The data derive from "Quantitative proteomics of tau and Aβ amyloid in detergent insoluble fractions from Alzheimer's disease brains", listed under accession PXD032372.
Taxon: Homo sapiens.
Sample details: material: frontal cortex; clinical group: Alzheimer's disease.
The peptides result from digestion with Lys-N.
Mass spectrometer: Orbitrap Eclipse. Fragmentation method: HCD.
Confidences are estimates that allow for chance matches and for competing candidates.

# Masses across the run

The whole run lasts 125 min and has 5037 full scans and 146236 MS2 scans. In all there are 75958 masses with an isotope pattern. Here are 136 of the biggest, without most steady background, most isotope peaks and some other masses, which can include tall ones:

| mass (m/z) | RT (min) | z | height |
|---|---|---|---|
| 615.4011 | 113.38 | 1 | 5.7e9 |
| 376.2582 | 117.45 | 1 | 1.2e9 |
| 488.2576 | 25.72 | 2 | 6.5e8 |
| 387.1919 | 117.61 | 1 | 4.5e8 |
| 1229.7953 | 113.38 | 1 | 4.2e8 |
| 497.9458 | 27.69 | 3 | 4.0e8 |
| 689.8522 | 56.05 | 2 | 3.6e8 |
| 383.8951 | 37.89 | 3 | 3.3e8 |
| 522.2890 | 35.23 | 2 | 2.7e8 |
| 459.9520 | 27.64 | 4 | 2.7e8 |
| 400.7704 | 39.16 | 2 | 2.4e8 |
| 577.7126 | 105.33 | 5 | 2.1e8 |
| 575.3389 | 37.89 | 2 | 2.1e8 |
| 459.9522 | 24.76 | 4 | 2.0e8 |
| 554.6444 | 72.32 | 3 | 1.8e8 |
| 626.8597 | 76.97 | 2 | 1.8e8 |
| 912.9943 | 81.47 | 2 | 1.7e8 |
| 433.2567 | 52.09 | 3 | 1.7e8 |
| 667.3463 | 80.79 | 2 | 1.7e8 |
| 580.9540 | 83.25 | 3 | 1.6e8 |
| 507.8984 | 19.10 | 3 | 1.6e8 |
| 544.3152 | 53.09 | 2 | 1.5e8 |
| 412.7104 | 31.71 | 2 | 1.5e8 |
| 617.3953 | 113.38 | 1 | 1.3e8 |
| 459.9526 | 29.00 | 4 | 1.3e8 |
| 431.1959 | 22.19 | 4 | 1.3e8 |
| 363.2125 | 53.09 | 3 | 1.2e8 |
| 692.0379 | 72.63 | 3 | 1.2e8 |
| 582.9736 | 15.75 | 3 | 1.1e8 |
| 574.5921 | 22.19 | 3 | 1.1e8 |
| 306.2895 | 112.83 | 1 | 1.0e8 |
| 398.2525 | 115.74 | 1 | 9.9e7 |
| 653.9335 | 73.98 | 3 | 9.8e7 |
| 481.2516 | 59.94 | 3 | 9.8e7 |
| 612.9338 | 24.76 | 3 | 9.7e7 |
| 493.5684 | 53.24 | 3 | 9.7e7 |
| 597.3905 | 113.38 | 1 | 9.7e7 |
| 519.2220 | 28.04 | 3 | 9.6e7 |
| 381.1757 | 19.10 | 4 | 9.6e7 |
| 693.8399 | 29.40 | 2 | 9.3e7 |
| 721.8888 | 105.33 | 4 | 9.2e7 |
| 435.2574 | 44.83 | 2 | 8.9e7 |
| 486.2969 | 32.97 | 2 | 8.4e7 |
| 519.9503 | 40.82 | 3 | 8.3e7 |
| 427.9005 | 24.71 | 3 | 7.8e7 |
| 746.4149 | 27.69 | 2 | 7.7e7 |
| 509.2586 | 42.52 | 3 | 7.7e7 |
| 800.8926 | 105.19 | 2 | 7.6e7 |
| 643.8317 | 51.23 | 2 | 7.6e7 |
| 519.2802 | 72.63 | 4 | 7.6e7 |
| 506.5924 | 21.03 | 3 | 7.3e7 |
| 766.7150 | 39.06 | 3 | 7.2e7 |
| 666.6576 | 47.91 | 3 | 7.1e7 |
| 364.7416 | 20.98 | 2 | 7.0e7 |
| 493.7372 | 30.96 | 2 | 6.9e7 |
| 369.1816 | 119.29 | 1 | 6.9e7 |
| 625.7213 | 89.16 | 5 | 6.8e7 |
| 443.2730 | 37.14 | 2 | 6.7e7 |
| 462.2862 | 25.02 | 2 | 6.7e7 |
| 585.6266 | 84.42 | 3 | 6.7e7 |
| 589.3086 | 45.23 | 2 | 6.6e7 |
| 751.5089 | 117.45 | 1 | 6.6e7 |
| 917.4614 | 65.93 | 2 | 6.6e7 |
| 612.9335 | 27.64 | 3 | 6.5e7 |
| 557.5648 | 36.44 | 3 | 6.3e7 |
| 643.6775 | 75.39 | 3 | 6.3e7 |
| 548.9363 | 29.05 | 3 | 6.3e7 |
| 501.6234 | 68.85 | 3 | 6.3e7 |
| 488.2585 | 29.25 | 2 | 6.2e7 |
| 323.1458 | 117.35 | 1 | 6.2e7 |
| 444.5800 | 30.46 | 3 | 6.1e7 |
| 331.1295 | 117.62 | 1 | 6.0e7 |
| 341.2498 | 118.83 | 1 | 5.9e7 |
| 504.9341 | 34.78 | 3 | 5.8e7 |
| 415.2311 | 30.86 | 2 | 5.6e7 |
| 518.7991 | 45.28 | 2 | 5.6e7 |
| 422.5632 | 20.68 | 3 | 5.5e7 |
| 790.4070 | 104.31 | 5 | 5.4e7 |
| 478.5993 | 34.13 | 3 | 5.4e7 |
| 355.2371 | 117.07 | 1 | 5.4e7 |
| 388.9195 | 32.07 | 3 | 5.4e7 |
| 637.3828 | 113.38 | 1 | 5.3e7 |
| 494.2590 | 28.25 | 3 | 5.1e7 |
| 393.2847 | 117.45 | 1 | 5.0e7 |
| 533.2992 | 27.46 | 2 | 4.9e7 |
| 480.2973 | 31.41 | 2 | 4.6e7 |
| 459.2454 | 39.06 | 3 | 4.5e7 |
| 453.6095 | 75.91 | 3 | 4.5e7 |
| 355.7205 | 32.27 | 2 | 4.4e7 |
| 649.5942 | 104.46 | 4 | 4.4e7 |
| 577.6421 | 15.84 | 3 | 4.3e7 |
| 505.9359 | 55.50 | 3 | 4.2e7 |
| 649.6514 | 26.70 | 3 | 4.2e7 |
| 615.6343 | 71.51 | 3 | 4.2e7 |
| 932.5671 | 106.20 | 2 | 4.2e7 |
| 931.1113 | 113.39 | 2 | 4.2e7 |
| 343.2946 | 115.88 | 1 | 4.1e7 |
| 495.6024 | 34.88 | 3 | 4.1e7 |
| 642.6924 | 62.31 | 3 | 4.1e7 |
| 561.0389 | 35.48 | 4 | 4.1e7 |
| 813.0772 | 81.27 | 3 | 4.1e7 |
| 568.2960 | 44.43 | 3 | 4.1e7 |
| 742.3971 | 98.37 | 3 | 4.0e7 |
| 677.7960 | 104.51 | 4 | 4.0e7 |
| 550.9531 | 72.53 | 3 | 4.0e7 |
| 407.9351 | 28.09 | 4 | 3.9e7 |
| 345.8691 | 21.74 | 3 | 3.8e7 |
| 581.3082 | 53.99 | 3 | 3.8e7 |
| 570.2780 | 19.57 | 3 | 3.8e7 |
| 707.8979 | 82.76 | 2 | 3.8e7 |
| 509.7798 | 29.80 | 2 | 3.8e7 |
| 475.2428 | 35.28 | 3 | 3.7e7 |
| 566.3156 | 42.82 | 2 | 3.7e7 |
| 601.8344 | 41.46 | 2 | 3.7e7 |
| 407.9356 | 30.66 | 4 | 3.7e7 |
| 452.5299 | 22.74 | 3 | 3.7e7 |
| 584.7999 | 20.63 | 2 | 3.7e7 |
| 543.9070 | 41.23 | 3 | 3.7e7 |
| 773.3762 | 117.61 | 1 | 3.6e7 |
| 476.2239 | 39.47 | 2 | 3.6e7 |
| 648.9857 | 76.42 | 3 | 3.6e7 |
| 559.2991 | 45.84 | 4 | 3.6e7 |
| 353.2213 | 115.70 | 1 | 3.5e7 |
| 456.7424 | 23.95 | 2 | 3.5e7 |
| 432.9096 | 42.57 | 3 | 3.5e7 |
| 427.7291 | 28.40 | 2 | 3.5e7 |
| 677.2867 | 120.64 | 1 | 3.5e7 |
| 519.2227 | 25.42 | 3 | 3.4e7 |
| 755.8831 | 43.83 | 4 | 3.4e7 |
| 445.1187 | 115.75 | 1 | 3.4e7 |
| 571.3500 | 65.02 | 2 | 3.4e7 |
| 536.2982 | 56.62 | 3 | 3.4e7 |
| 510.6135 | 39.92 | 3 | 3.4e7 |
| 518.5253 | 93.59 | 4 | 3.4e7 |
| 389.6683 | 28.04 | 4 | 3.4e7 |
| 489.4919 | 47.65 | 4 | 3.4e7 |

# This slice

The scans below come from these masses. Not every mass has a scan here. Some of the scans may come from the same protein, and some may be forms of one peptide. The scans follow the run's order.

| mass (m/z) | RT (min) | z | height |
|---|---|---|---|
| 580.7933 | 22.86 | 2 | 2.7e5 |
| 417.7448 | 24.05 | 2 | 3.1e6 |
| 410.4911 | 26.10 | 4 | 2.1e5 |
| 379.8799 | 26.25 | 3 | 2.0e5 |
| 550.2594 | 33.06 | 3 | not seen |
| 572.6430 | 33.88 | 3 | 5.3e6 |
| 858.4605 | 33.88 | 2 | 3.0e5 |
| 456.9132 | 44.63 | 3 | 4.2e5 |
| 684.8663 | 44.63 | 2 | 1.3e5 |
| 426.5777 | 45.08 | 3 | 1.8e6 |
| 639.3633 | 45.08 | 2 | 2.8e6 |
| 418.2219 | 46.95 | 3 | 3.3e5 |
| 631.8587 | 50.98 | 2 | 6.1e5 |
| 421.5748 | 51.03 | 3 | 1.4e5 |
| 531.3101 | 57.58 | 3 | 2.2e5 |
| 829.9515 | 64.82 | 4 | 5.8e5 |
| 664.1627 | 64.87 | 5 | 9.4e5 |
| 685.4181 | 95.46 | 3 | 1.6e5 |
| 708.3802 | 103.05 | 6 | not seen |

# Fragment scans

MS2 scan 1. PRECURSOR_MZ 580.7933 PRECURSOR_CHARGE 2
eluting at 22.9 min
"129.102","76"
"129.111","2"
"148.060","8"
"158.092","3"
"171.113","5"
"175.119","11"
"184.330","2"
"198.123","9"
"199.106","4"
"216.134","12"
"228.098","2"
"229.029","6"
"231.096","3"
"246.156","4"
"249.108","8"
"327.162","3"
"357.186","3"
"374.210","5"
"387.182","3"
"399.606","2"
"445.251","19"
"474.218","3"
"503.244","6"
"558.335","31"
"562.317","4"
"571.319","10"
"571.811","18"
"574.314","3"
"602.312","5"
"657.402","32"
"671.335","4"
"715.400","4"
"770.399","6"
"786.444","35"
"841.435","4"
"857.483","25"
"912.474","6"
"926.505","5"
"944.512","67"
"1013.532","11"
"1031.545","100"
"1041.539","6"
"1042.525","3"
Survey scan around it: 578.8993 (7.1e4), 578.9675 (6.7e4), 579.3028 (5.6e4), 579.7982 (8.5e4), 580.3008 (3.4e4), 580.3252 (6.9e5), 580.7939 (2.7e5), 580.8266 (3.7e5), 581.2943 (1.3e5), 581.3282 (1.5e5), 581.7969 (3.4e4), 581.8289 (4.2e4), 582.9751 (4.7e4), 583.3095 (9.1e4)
Candidate sequences:
1. KPAESSAVAATE (90%)
Peaks accounted for:
ion	m/z
y1	148.060
y2-H2O	231.096
y2	249.108
b7-H2O^2	327.162
b7	671.335
b8	770.399
b9	841.435
b10	912.474
b11	1013.532
Likely also present: KSSAEVIAQAR, 2+, precursor 580.32. Ions: y1 175.119, b2 216.134, y2 246.156, y4 445.251, b5 503.244, y5 558.335, b6 602.312, y6 657.402, b7 715.400, y7 786.444, y8 857.483, y9 944.512, y10 1031.545

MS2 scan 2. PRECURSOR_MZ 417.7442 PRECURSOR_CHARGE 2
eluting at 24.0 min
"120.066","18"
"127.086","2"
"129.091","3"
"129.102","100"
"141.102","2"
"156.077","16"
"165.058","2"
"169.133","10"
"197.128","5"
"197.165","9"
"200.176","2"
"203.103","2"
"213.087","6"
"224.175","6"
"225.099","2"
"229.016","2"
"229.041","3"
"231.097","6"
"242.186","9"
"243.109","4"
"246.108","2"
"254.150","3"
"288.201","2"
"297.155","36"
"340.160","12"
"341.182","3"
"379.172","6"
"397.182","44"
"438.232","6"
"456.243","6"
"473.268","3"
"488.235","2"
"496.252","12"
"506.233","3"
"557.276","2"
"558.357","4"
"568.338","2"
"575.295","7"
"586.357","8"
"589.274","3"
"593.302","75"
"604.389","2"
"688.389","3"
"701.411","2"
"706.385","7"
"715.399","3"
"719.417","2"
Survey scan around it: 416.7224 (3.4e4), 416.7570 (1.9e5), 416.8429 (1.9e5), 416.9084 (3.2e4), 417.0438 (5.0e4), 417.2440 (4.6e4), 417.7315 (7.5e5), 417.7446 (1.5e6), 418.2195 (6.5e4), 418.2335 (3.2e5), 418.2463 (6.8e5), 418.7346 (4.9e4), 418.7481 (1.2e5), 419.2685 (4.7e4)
Candidate sequences:
1. KLPVGPSH (99%)
Peaks accounted for:
ion	m/z
y1	156.077
internal-PV-CO	169.133
internal-PV	197.128
b2-H2O	224.175
y2-H2O	225.099
b2	242.186
y2	243.109
internal-PVG	254.150
y6^2	297.155
y3	340.160
internal-VGPS	341.182
y4-H2O	379.172
y4	397.182
internal-PVGPS	438.232
y5	496.252
y6-H2O	575.295
y6	593.302
y7	706.385

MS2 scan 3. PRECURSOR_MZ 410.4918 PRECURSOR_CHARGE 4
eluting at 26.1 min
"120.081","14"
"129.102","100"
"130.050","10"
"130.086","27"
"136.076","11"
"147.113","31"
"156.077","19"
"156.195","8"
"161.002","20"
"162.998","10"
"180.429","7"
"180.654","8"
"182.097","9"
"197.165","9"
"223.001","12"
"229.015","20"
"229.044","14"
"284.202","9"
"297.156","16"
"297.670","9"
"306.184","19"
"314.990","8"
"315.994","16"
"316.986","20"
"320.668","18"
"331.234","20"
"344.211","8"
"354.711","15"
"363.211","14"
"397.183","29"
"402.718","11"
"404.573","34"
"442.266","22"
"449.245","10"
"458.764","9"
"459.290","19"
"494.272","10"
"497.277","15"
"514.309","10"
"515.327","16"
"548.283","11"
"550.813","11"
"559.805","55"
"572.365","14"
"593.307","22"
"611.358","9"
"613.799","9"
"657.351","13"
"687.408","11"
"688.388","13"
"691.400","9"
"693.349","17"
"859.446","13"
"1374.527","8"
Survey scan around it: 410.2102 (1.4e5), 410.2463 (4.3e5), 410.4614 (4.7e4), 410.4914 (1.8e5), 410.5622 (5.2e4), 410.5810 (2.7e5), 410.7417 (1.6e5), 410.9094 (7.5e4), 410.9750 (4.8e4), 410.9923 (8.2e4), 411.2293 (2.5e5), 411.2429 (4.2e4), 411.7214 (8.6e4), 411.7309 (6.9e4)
Against scan 2, the neutral mass is about 804.46 Da heavier. Shared peaks include that scan's y1, y4, y6 and y6^2.
Candidate sequences:
1. KRTQPPPKLPVGPSH (90%)
Peaks accounted for:
ion	m/z
y1	156.077
y6^2	297.156
b5-NH3^2	297.670
b5^2	306.184
b6^2	354.711
y4	397.183
b4	514.309
y6	593.307
b5	611.358
Likely also present: KLKGDDLQAIK, 3+, precursor 410.25. Ions: y1 147.113, y3 331.234, y4 459.290, y6 687.408, y8 859.446

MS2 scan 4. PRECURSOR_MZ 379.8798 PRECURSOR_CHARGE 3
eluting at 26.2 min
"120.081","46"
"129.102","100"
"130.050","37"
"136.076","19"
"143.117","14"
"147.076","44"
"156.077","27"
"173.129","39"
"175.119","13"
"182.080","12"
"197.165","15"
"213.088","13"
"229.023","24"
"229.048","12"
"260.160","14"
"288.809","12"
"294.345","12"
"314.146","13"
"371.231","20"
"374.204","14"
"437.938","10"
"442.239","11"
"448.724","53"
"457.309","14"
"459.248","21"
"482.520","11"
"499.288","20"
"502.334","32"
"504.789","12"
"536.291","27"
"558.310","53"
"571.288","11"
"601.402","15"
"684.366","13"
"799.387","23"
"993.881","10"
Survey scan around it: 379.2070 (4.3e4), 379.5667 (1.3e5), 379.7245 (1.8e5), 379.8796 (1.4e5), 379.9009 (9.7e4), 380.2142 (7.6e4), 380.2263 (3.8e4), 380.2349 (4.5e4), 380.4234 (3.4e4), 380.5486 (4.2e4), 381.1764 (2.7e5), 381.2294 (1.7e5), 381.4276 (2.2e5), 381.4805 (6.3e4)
Candidate sequences:
1. KLPDLEKTGH (99%)
Peaks accounted for:
ion	m/z
y1	156.077
y3	314.146
precursor-NH3^3	374.204
y4	442.239
y8^2	448.724
y5	571.288
y6	684.366
y7	799.387

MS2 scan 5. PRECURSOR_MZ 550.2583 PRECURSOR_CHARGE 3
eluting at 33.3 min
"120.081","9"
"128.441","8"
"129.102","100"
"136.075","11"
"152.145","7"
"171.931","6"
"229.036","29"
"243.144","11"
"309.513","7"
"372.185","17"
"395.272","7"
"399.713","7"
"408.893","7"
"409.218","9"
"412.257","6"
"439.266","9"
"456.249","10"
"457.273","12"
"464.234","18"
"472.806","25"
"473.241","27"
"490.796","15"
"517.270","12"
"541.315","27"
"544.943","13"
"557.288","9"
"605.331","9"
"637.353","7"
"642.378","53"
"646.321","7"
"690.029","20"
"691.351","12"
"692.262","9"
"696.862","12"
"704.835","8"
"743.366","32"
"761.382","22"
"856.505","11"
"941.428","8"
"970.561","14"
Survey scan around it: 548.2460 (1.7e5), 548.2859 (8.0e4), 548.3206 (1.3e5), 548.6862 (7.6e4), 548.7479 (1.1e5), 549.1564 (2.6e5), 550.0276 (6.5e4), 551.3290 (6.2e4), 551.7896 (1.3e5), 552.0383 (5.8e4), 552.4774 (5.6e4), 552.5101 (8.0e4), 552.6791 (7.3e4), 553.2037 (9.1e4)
Candidate sequences: unidentified

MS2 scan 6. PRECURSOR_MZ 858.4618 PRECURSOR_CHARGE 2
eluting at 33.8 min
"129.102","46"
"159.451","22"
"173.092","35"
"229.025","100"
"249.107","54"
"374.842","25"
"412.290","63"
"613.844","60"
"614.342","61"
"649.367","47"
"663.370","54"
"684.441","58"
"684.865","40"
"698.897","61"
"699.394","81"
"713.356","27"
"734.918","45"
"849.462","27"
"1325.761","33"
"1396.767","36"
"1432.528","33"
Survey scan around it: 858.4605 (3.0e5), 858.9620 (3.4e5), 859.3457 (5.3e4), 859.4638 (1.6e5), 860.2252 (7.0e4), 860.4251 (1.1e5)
Relative to scan 1, this peptide measures about 555.34 Da heavier. Shared peaks include scan 1's y2. Moved by the same mass: that scan's b8 to 1325.761 (b14 here), b9 to 1396.767 (b15 here).
Candidate sequences:
1. KALVSGKPAESSAVAATE (90%)
Peaks accounted for:
ion	m/z
internal-AT	173.092
y2	249.107
b4	412.290
b13^2	613.844
b13^2 13C	614.342
b14^2	663.370
b7	684.441
b15^2	698.897
b15^2 13C	699.394
precursor-H2O^2	849.462
b14	1325.761
b15	1396.767

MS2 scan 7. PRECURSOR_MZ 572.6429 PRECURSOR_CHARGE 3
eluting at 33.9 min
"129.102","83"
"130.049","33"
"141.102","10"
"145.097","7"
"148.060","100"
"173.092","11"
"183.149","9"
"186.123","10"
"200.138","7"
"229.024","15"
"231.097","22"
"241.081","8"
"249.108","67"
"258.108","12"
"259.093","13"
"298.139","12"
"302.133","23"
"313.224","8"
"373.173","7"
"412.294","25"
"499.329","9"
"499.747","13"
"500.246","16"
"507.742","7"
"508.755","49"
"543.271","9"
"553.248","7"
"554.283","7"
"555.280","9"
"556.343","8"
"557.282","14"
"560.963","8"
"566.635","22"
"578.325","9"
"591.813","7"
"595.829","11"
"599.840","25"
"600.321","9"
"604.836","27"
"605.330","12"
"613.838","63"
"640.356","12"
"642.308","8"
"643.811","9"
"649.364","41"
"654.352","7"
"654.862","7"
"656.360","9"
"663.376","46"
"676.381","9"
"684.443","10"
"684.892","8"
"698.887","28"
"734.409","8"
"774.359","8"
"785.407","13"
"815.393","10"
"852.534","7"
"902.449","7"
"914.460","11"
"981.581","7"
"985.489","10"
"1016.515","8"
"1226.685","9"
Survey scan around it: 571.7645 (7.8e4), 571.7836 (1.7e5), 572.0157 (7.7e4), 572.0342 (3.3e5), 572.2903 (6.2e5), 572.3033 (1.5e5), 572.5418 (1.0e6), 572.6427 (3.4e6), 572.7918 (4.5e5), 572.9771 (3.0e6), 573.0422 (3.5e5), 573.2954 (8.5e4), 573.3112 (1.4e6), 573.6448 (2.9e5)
The same neutral mass as scan 6, at another charge and at about the same time. Shared peaks include scan 6's b4, b7, b13^2, b14^2, b15^2 and y2.
Candidate sequences:
1. KALVSGKPAESSAVAATE (99%)
Peaks accounted for:
ion	m/z
y1-H2O	130.049
internal-AT-CO	145.097
y1	148.060
internal-AT	173.092
internal-GK	186.123
b2	200.138
y2-H2O	231.097
y2	249.108
internal-PAE	298.139
y3-H2O	302.133
b3	313.224
y4-H2O	373.173
b4	412.294
b5	499.329
y6-H2O	543.271
b6	556.343
precursor-H2O^3	566.635
b12^2	578.325
b13-H2O^2	604.836
b13-NH3^2	605.330
b13^2	613.838
y14-H2O^2	643.811
b14-NH3^2	654.862
b14^2	663.376
b7	684.443
b15^2	698.887
b16^2	734.409
y17-H2O^2	785.407
b9	852.534
b10	981.581
b13	1226.685

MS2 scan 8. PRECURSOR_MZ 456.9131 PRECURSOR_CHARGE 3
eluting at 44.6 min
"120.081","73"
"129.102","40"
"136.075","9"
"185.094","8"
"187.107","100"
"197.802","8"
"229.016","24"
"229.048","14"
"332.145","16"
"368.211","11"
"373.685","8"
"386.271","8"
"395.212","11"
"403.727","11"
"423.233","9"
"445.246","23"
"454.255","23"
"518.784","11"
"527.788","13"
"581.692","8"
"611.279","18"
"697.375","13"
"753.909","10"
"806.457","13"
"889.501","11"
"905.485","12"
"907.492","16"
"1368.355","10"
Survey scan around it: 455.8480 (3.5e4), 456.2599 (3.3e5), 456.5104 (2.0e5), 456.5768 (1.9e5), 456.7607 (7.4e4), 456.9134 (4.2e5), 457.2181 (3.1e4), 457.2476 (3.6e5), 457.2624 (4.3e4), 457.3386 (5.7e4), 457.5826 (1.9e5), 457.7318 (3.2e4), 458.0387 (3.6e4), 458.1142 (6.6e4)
Candidate sequences:
1. KIEHLNATFQPA (90%)
Peaks accounted for:
ion	m/z
immonium F	120.081
y2	187.107
b6^2	368.211
b7-NH3^2	395.212
b7^2	403.727
b8-H2O^2	445.246
b8^2	454.255
b9-H2O^2	518.784
b9^2	527.788
b7	806.457
b8-H2O	889.501
b8	907.492

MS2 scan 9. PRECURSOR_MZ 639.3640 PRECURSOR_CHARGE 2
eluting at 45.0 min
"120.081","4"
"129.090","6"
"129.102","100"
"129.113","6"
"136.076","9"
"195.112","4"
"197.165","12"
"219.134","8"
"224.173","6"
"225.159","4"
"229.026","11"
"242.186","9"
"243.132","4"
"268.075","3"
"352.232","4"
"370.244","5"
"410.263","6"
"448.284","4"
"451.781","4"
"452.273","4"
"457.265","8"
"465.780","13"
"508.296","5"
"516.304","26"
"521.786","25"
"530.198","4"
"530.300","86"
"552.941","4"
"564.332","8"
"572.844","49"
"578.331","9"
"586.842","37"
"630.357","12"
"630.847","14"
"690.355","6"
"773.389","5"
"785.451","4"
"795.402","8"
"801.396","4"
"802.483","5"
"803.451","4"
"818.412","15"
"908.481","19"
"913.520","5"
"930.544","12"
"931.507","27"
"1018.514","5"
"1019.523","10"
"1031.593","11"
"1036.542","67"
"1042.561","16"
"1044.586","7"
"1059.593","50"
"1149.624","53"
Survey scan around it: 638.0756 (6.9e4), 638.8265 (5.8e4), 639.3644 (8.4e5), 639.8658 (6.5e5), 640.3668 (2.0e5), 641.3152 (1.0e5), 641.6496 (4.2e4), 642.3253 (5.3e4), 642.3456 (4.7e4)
Candidate sequences:
1. KLQLRYQEIS (99%)
Peaks accounted for:
ion	m/z
immonium R	129.113
immonium Y	136.076
y2	219.134
b2-H2O	224.173
b2-NH3	225.159
b2	242.186
internal-EI	243.132
b3-H2O	352.232
b3	370.244
b7-NH3^2	457.265
b7^2	465.780
b8-NH3^2	521.786
b8^2	530.300
b9-NH3^2	578.331
b9^2	586.842
precursor-H2O^2	630.357
precursor-NH3^2	630.847
y6	795.402
y7	908.481
b7-NH3	913.520
b7	930.544
y8-NH3	1019.523
a8	1031.593
y8	1036.542
b8-NH3	1042.561
b8	1059.593
y9	1149.624

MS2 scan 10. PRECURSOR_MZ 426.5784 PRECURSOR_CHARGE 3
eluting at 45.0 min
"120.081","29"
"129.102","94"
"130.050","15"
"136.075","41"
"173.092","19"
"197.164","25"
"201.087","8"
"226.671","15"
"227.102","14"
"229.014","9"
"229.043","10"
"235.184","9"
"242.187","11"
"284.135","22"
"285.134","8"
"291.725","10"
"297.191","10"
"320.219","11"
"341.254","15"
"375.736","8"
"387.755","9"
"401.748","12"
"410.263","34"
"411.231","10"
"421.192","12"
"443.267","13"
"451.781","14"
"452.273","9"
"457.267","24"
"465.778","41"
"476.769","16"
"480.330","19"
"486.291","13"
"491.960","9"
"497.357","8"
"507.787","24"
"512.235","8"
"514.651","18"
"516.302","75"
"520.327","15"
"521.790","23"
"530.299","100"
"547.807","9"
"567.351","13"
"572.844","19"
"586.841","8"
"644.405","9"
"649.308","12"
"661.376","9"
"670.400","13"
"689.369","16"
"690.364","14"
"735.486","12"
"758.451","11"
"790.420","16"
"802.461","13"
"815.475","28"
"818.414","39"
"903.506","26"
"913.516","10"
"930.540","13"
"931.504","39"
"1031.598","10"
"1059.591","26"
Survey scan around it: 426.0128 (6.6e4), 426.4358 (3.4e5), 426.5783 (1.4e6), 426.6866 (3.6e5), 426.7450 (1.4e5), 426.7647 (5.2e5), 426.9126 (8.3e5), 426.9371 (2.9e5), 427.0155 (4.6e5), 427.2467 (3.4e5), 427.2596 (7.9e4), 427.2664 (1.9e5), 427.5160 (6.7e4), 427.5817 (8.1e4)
Same neutral mass as scan 9, in a different charge state and at about the same time. Recurring here: that scan's b2, b7, b7^2, b8, b8^2 and b9^2.
Candidate sequences:
1. KLQLRYQEIS (99%)
Peaks accounted for:
ion	m/z
immonium Y	136.075
b2	242.187
b5^2	320.219
b6^2	401.748
b7-NH3^2	457.267
b7^2	465.778
b8-NH3^2	521.790
b8^2	530.299
b9^2	586.841
b7-NH3	913.516
b7	930.540
a8	1031.598
b8	1059.591
Likely also present: KRVLIAAHGNSLRGIV, 4+, precursor 426.76. Ions: b4 497.357, y6 644.405, y7 758.451, y8 815.475

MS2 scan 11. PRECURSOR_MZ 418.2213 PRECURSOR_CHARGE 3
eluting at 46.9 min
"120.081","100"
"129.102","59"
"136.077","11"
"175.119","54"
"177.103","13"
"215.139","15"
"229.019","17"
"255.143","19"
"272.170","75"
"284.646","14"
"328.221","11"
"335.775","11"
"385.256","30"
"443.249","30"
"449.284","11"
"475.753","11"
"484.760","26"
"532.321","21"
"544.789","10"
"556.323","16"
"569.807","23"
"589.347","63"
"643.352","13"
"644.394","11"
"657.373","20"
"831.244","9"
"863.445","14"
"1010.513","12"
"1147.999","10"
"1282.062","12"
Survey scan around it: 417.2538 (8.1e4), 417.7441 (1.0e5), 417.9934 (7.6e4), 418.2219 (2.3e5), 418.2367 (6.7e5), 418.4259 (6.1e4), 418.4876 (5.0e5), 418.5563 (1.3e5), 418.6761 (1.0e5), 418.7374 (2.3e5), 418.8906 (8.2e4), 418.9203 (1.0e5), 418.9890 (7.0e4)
Candidate sequences: not identified

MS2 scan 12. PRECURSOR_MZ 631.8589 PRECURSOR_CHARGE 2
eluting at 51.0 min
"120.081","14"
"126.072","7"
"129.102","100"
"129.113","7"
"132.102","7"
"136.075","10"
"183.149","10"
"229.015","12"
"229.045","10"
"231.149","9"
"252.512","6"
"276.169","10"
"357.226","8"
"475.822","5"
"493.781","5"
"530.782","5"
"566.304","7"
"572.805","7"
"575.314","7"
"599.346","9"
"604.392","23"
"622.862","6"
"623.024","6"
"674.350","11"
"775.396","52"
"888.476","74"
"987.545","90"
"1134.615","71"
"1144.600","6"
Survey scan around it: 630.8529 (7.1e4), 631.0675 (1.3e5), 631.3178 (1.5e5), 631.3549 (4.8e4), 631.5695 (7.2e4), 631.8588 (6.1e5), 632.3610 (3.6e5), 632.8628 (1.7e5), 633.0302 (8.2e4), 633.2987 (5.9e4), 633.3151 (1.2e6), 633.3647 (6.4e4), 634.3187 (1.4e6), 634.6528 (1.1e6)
Candidate sequences:
1. KFVLTEREGAL (99%)
Peaks accounted for:
ion	m/z
immonium F	120.081
immonium R	129.113
y1	132.102
b2	276.169
b3-H2O	357.226
b10^2	566.304
precursor-H2O^2	622.862
y6	674.350
y7	775.396
y8	888.476
y9	987.545
y10	1134.615

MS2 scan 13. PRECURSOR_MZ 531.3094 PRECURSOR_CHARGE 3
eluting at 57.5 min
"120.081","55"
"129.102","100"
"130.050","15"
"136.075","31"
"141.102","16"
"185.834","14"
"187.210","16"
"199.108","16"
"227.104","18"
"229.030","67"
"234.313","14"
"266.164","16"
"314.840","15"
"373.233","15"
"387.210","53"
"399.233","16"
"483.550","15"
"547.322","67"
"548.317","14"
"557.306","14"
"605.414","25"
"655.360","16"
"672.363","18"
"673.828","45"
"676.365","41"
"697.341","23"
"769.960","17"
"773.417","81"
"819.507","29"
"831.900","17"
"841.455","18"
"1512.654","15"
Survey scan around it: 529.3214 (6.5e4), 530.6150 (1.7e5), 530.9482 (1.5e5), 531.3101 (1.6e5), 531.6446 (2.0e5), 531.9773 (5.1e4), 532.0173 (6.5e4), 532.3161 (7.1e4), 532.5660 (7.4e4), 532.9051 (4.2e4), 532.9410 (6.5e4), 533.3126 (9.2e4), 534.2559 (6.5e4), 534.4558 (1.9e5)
Candidate sequences:
1. KHLLLVDPEGTIRT (90%)
Peaks accounted for:
ion	m/z
b2	266.164
y7^2	387.210
y5	547.322
b5	605.414
y6	676.365
y7	773.417
b7	819.507

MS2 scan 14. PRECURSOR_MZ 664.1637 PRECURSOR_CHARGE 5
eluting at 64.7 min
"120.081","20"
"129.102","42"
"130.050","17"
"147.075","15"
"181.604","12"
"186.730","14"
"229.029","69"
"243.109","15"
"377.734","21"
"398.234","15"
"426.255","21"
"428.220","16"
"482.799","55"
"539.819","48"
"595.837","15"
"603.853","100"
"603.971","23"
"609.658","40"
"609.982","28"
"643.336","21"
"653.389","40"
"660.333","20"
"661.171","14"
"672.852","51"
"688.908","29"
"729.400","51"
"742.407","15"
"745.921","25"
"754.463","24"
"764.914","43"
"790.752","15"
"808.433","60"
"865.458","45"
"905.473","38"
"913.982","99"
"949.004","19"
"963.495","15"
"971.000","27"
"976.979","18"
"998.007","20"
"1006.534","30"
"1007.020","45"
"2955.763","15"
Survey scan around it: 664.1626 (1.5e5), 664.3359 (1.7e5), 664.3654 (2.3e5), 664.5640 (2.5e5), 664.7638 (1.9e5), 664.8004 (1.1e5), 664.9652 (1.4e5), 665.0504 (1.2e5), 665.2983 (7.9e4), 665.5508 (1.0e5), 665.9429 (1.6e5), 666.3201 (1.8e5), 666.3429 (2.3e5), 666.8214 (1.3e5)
Candidate sequences:
1. KPRTVATPLNQVANPNSAIFGGARPREEVVQ (90%)
Peaks accounted for:
ion	m/z
immonium F	120.081
y1-NH3	130.050
y1	147.075
internal-NQ	243.109
b7^2	377.734
b8^2	426.255
b9^2	482.799
b10^2	539.819
b11^2	603.853
y17^3	609.658
b12^2	653.389
y12^2	672.852
b13^2	688.908
y13^2	729.400
b14^2	745.921
b7	754.463
y14^2	764.914
y15^2	808.433
y16^2	865.458
y17-NH3^2	905.473
y17^2	913.982
y18^2	971.000
y19-NH3^2	998.007
y19^2	1006.534

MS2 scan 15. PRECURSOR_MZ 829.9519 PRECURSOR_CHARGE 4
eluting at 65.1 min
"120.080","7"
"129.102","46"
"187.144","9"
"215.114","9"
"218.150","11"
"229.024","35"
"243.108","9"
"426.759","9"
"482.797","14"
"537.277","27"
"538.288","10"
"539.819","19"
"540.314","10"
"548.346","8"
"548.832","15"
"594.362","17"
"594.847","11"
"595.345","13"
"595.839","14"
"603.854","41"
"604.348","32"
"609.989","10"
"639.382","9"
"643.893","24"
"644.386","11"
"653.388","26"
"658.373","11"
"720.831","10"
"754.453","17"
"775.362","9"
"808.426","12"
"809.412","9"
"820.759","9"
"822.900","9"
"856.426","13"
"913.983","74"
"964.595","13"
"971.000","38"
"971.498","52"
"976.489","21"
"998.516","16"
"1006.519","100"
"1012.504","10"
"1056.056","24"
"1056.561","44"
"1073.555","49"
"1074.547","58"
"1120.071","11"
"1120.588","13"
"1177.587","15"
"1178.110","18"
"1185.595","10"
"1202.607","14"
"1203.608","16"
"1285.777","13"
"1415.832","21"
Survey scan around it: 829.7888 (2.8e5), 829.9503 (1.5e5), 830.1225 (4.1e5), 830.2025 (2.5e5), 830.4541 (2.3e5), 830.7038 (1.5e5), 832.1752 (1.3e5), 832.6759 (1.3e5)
Same neutral mass as scan 14, in a different charge state and at about the same time. Recurring here: scan 14's b9^2, b10^2, b11^2, b12^2, y15^2, y17^2, y18^2 and y19^2.
Candidate sequences:
1. KPRTVATPLNQVANPNSAIFGGARPREEVVQ (90%)
Peaks accounted for:
ion	m/z
immonium F	120.080
b9^2	482.797
b10^2	539.819
b11-H2O^2	594.847
b11-NH3^2	595.345
b11^2	603.854
b12-H2O^2	644.386
b12^2	653.388
b19^3	658.373
b7	754.453
y15^2	808.426
y17^2	913.983
b9	964.595
y18^2	971.000
y18^2 13C	971.498
y19^2	1006.519
y20^2	1056.056
y20^2 13C	1056.561
y21^2	1120.071

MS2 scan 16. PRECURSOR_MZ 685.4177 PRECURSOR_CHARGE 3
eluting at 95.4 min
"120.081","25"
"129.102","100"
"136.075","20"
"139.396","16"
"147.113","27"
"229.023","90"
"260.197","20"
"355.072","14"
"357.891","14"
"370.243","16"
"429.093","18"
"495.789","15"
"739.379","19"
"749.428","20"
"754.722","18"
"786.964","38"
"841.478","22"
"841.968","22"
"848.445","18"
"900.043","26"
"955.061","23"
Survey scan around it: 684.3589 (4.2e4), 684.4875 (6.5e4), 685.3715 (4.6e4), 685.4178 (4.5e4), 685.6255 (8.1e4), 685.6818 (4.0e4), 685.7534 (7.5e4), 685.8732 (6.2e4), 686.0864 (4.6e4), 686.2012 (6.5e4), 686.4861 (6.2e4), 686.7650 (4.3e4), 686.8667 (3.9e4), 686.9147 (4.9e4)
Candidate sequences:
1. KQLLPLERVYQEIAILK (90%)
Peaks accounted for:
ion	m/z
b2-H2O^2	120.081
y1-H2O	129.102
immonium Y	136.075
y1	147.113
y2	260.197
b3	370.243
b12^2	749.428
b14^2	841.478
y16-NH3^2	955.061

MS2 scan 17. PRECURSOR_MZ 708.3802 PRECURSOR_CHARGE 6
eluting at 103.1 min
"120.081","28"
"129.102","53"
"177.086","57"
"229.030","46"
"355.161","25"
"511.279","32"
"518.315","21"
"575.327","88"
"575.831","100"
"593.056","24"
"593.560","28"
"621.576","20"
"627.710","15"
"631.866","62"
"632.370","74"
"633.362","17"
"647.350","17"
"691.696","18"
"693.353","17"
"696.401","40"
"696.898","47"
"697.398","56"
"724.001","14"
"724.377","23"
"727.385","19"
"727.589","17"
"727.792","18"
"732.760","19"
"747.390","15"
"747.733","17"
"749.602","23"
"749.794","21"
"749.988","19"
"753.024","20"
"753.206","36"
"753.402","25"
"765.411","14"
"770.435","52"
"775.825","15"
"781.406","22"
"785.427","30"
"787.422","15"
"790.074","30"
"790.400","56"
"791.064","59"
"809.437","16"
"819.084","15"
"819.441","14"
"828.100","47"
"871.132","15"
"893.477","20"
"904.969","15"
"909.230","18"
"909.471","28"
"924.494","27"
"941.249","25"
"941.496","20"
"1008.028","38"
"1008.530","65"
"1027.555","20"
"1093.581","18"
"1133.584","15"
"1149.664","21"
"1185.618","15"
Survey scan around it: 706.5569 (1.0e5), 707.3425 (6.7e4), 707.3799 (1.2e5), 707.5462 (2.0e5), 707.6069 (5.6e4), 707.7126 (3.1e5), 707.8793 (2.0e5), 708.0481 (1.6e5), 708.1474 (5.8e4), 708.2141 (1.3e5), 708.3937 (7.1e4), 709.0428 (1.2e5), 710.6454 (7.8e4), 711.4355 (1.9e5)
Candidate sequences: unidentified

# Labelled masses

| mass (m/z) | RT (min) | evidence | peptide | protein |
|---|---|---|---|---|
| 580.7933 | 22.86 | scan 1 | KPAESSAVAATE | NDUFA7 |
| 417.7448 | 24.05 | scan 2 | KLPVGPSH | NDUFA7 |
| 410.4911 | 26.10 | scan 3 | KRTQPPPKLPVGPSH | NDUFA7 |
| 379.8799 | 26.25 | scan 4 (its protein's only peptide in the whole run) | KLPDLEKTGH | BPNT2 (rests on one peptide) |
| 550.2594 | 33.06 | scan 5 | unknown | - |
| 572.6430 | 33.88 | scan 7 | KALVSGKPAESSAVAATE | NDUFA7 |
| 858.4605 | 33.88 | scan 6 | KALVSGKPAESSAVAATE | NDUFA7 |
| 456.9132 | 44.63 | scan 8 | KIEHLNATFQPA | ADAP1 |
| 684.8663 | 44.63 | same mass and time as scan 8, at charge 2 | KIEHLNATFQPA | ADAP1 |
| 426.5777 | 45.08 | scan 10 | KLQLRYQEIS | NDUFA7 |
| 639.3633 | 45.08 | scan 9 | KLQLRYQEIS | NDUFA7 |
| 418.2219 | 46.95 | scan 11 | unknown | - |
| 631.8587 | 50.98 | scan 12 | KFVLTEREGAL | ADAP1 |
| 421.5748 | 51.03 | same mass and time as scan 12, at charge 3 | KFVLTEREGAL | ADAP1 |
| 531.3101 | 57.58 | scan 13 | KHLLLVDPEGTIRT | SHC3 |
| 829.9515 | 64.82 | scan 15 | KPRTVATPLNQVANPNSAIFGGARPREEVVQ | EIF4H |
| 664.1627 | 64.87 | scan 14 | KPRTVATPLNQVANPNSAIFGGARPREEVVQ | EIF4H |
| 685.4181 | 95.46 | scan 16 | KQLLPLERVYQEIAILK | CAMKK1 |
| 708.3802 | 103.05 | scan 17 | unknown | - |

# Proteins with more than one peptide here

- Scans 1, 2, 3, 6, 7, 9 and 10: 5 peptides of NADH dehydrogenase [ubiquinone] 1 alpha subcomplex subunit 7 (NDUFA7, O95182). These scans cover residues 23-47 and 74-91 of its 113 residues.
- Scans 8 and 12: 2 peptides of Arf-GAP with dual PH domain-containing protein 1 (ADAP1, O75689). These scans cover residues 150-160 and 176-187 of its 374 residues.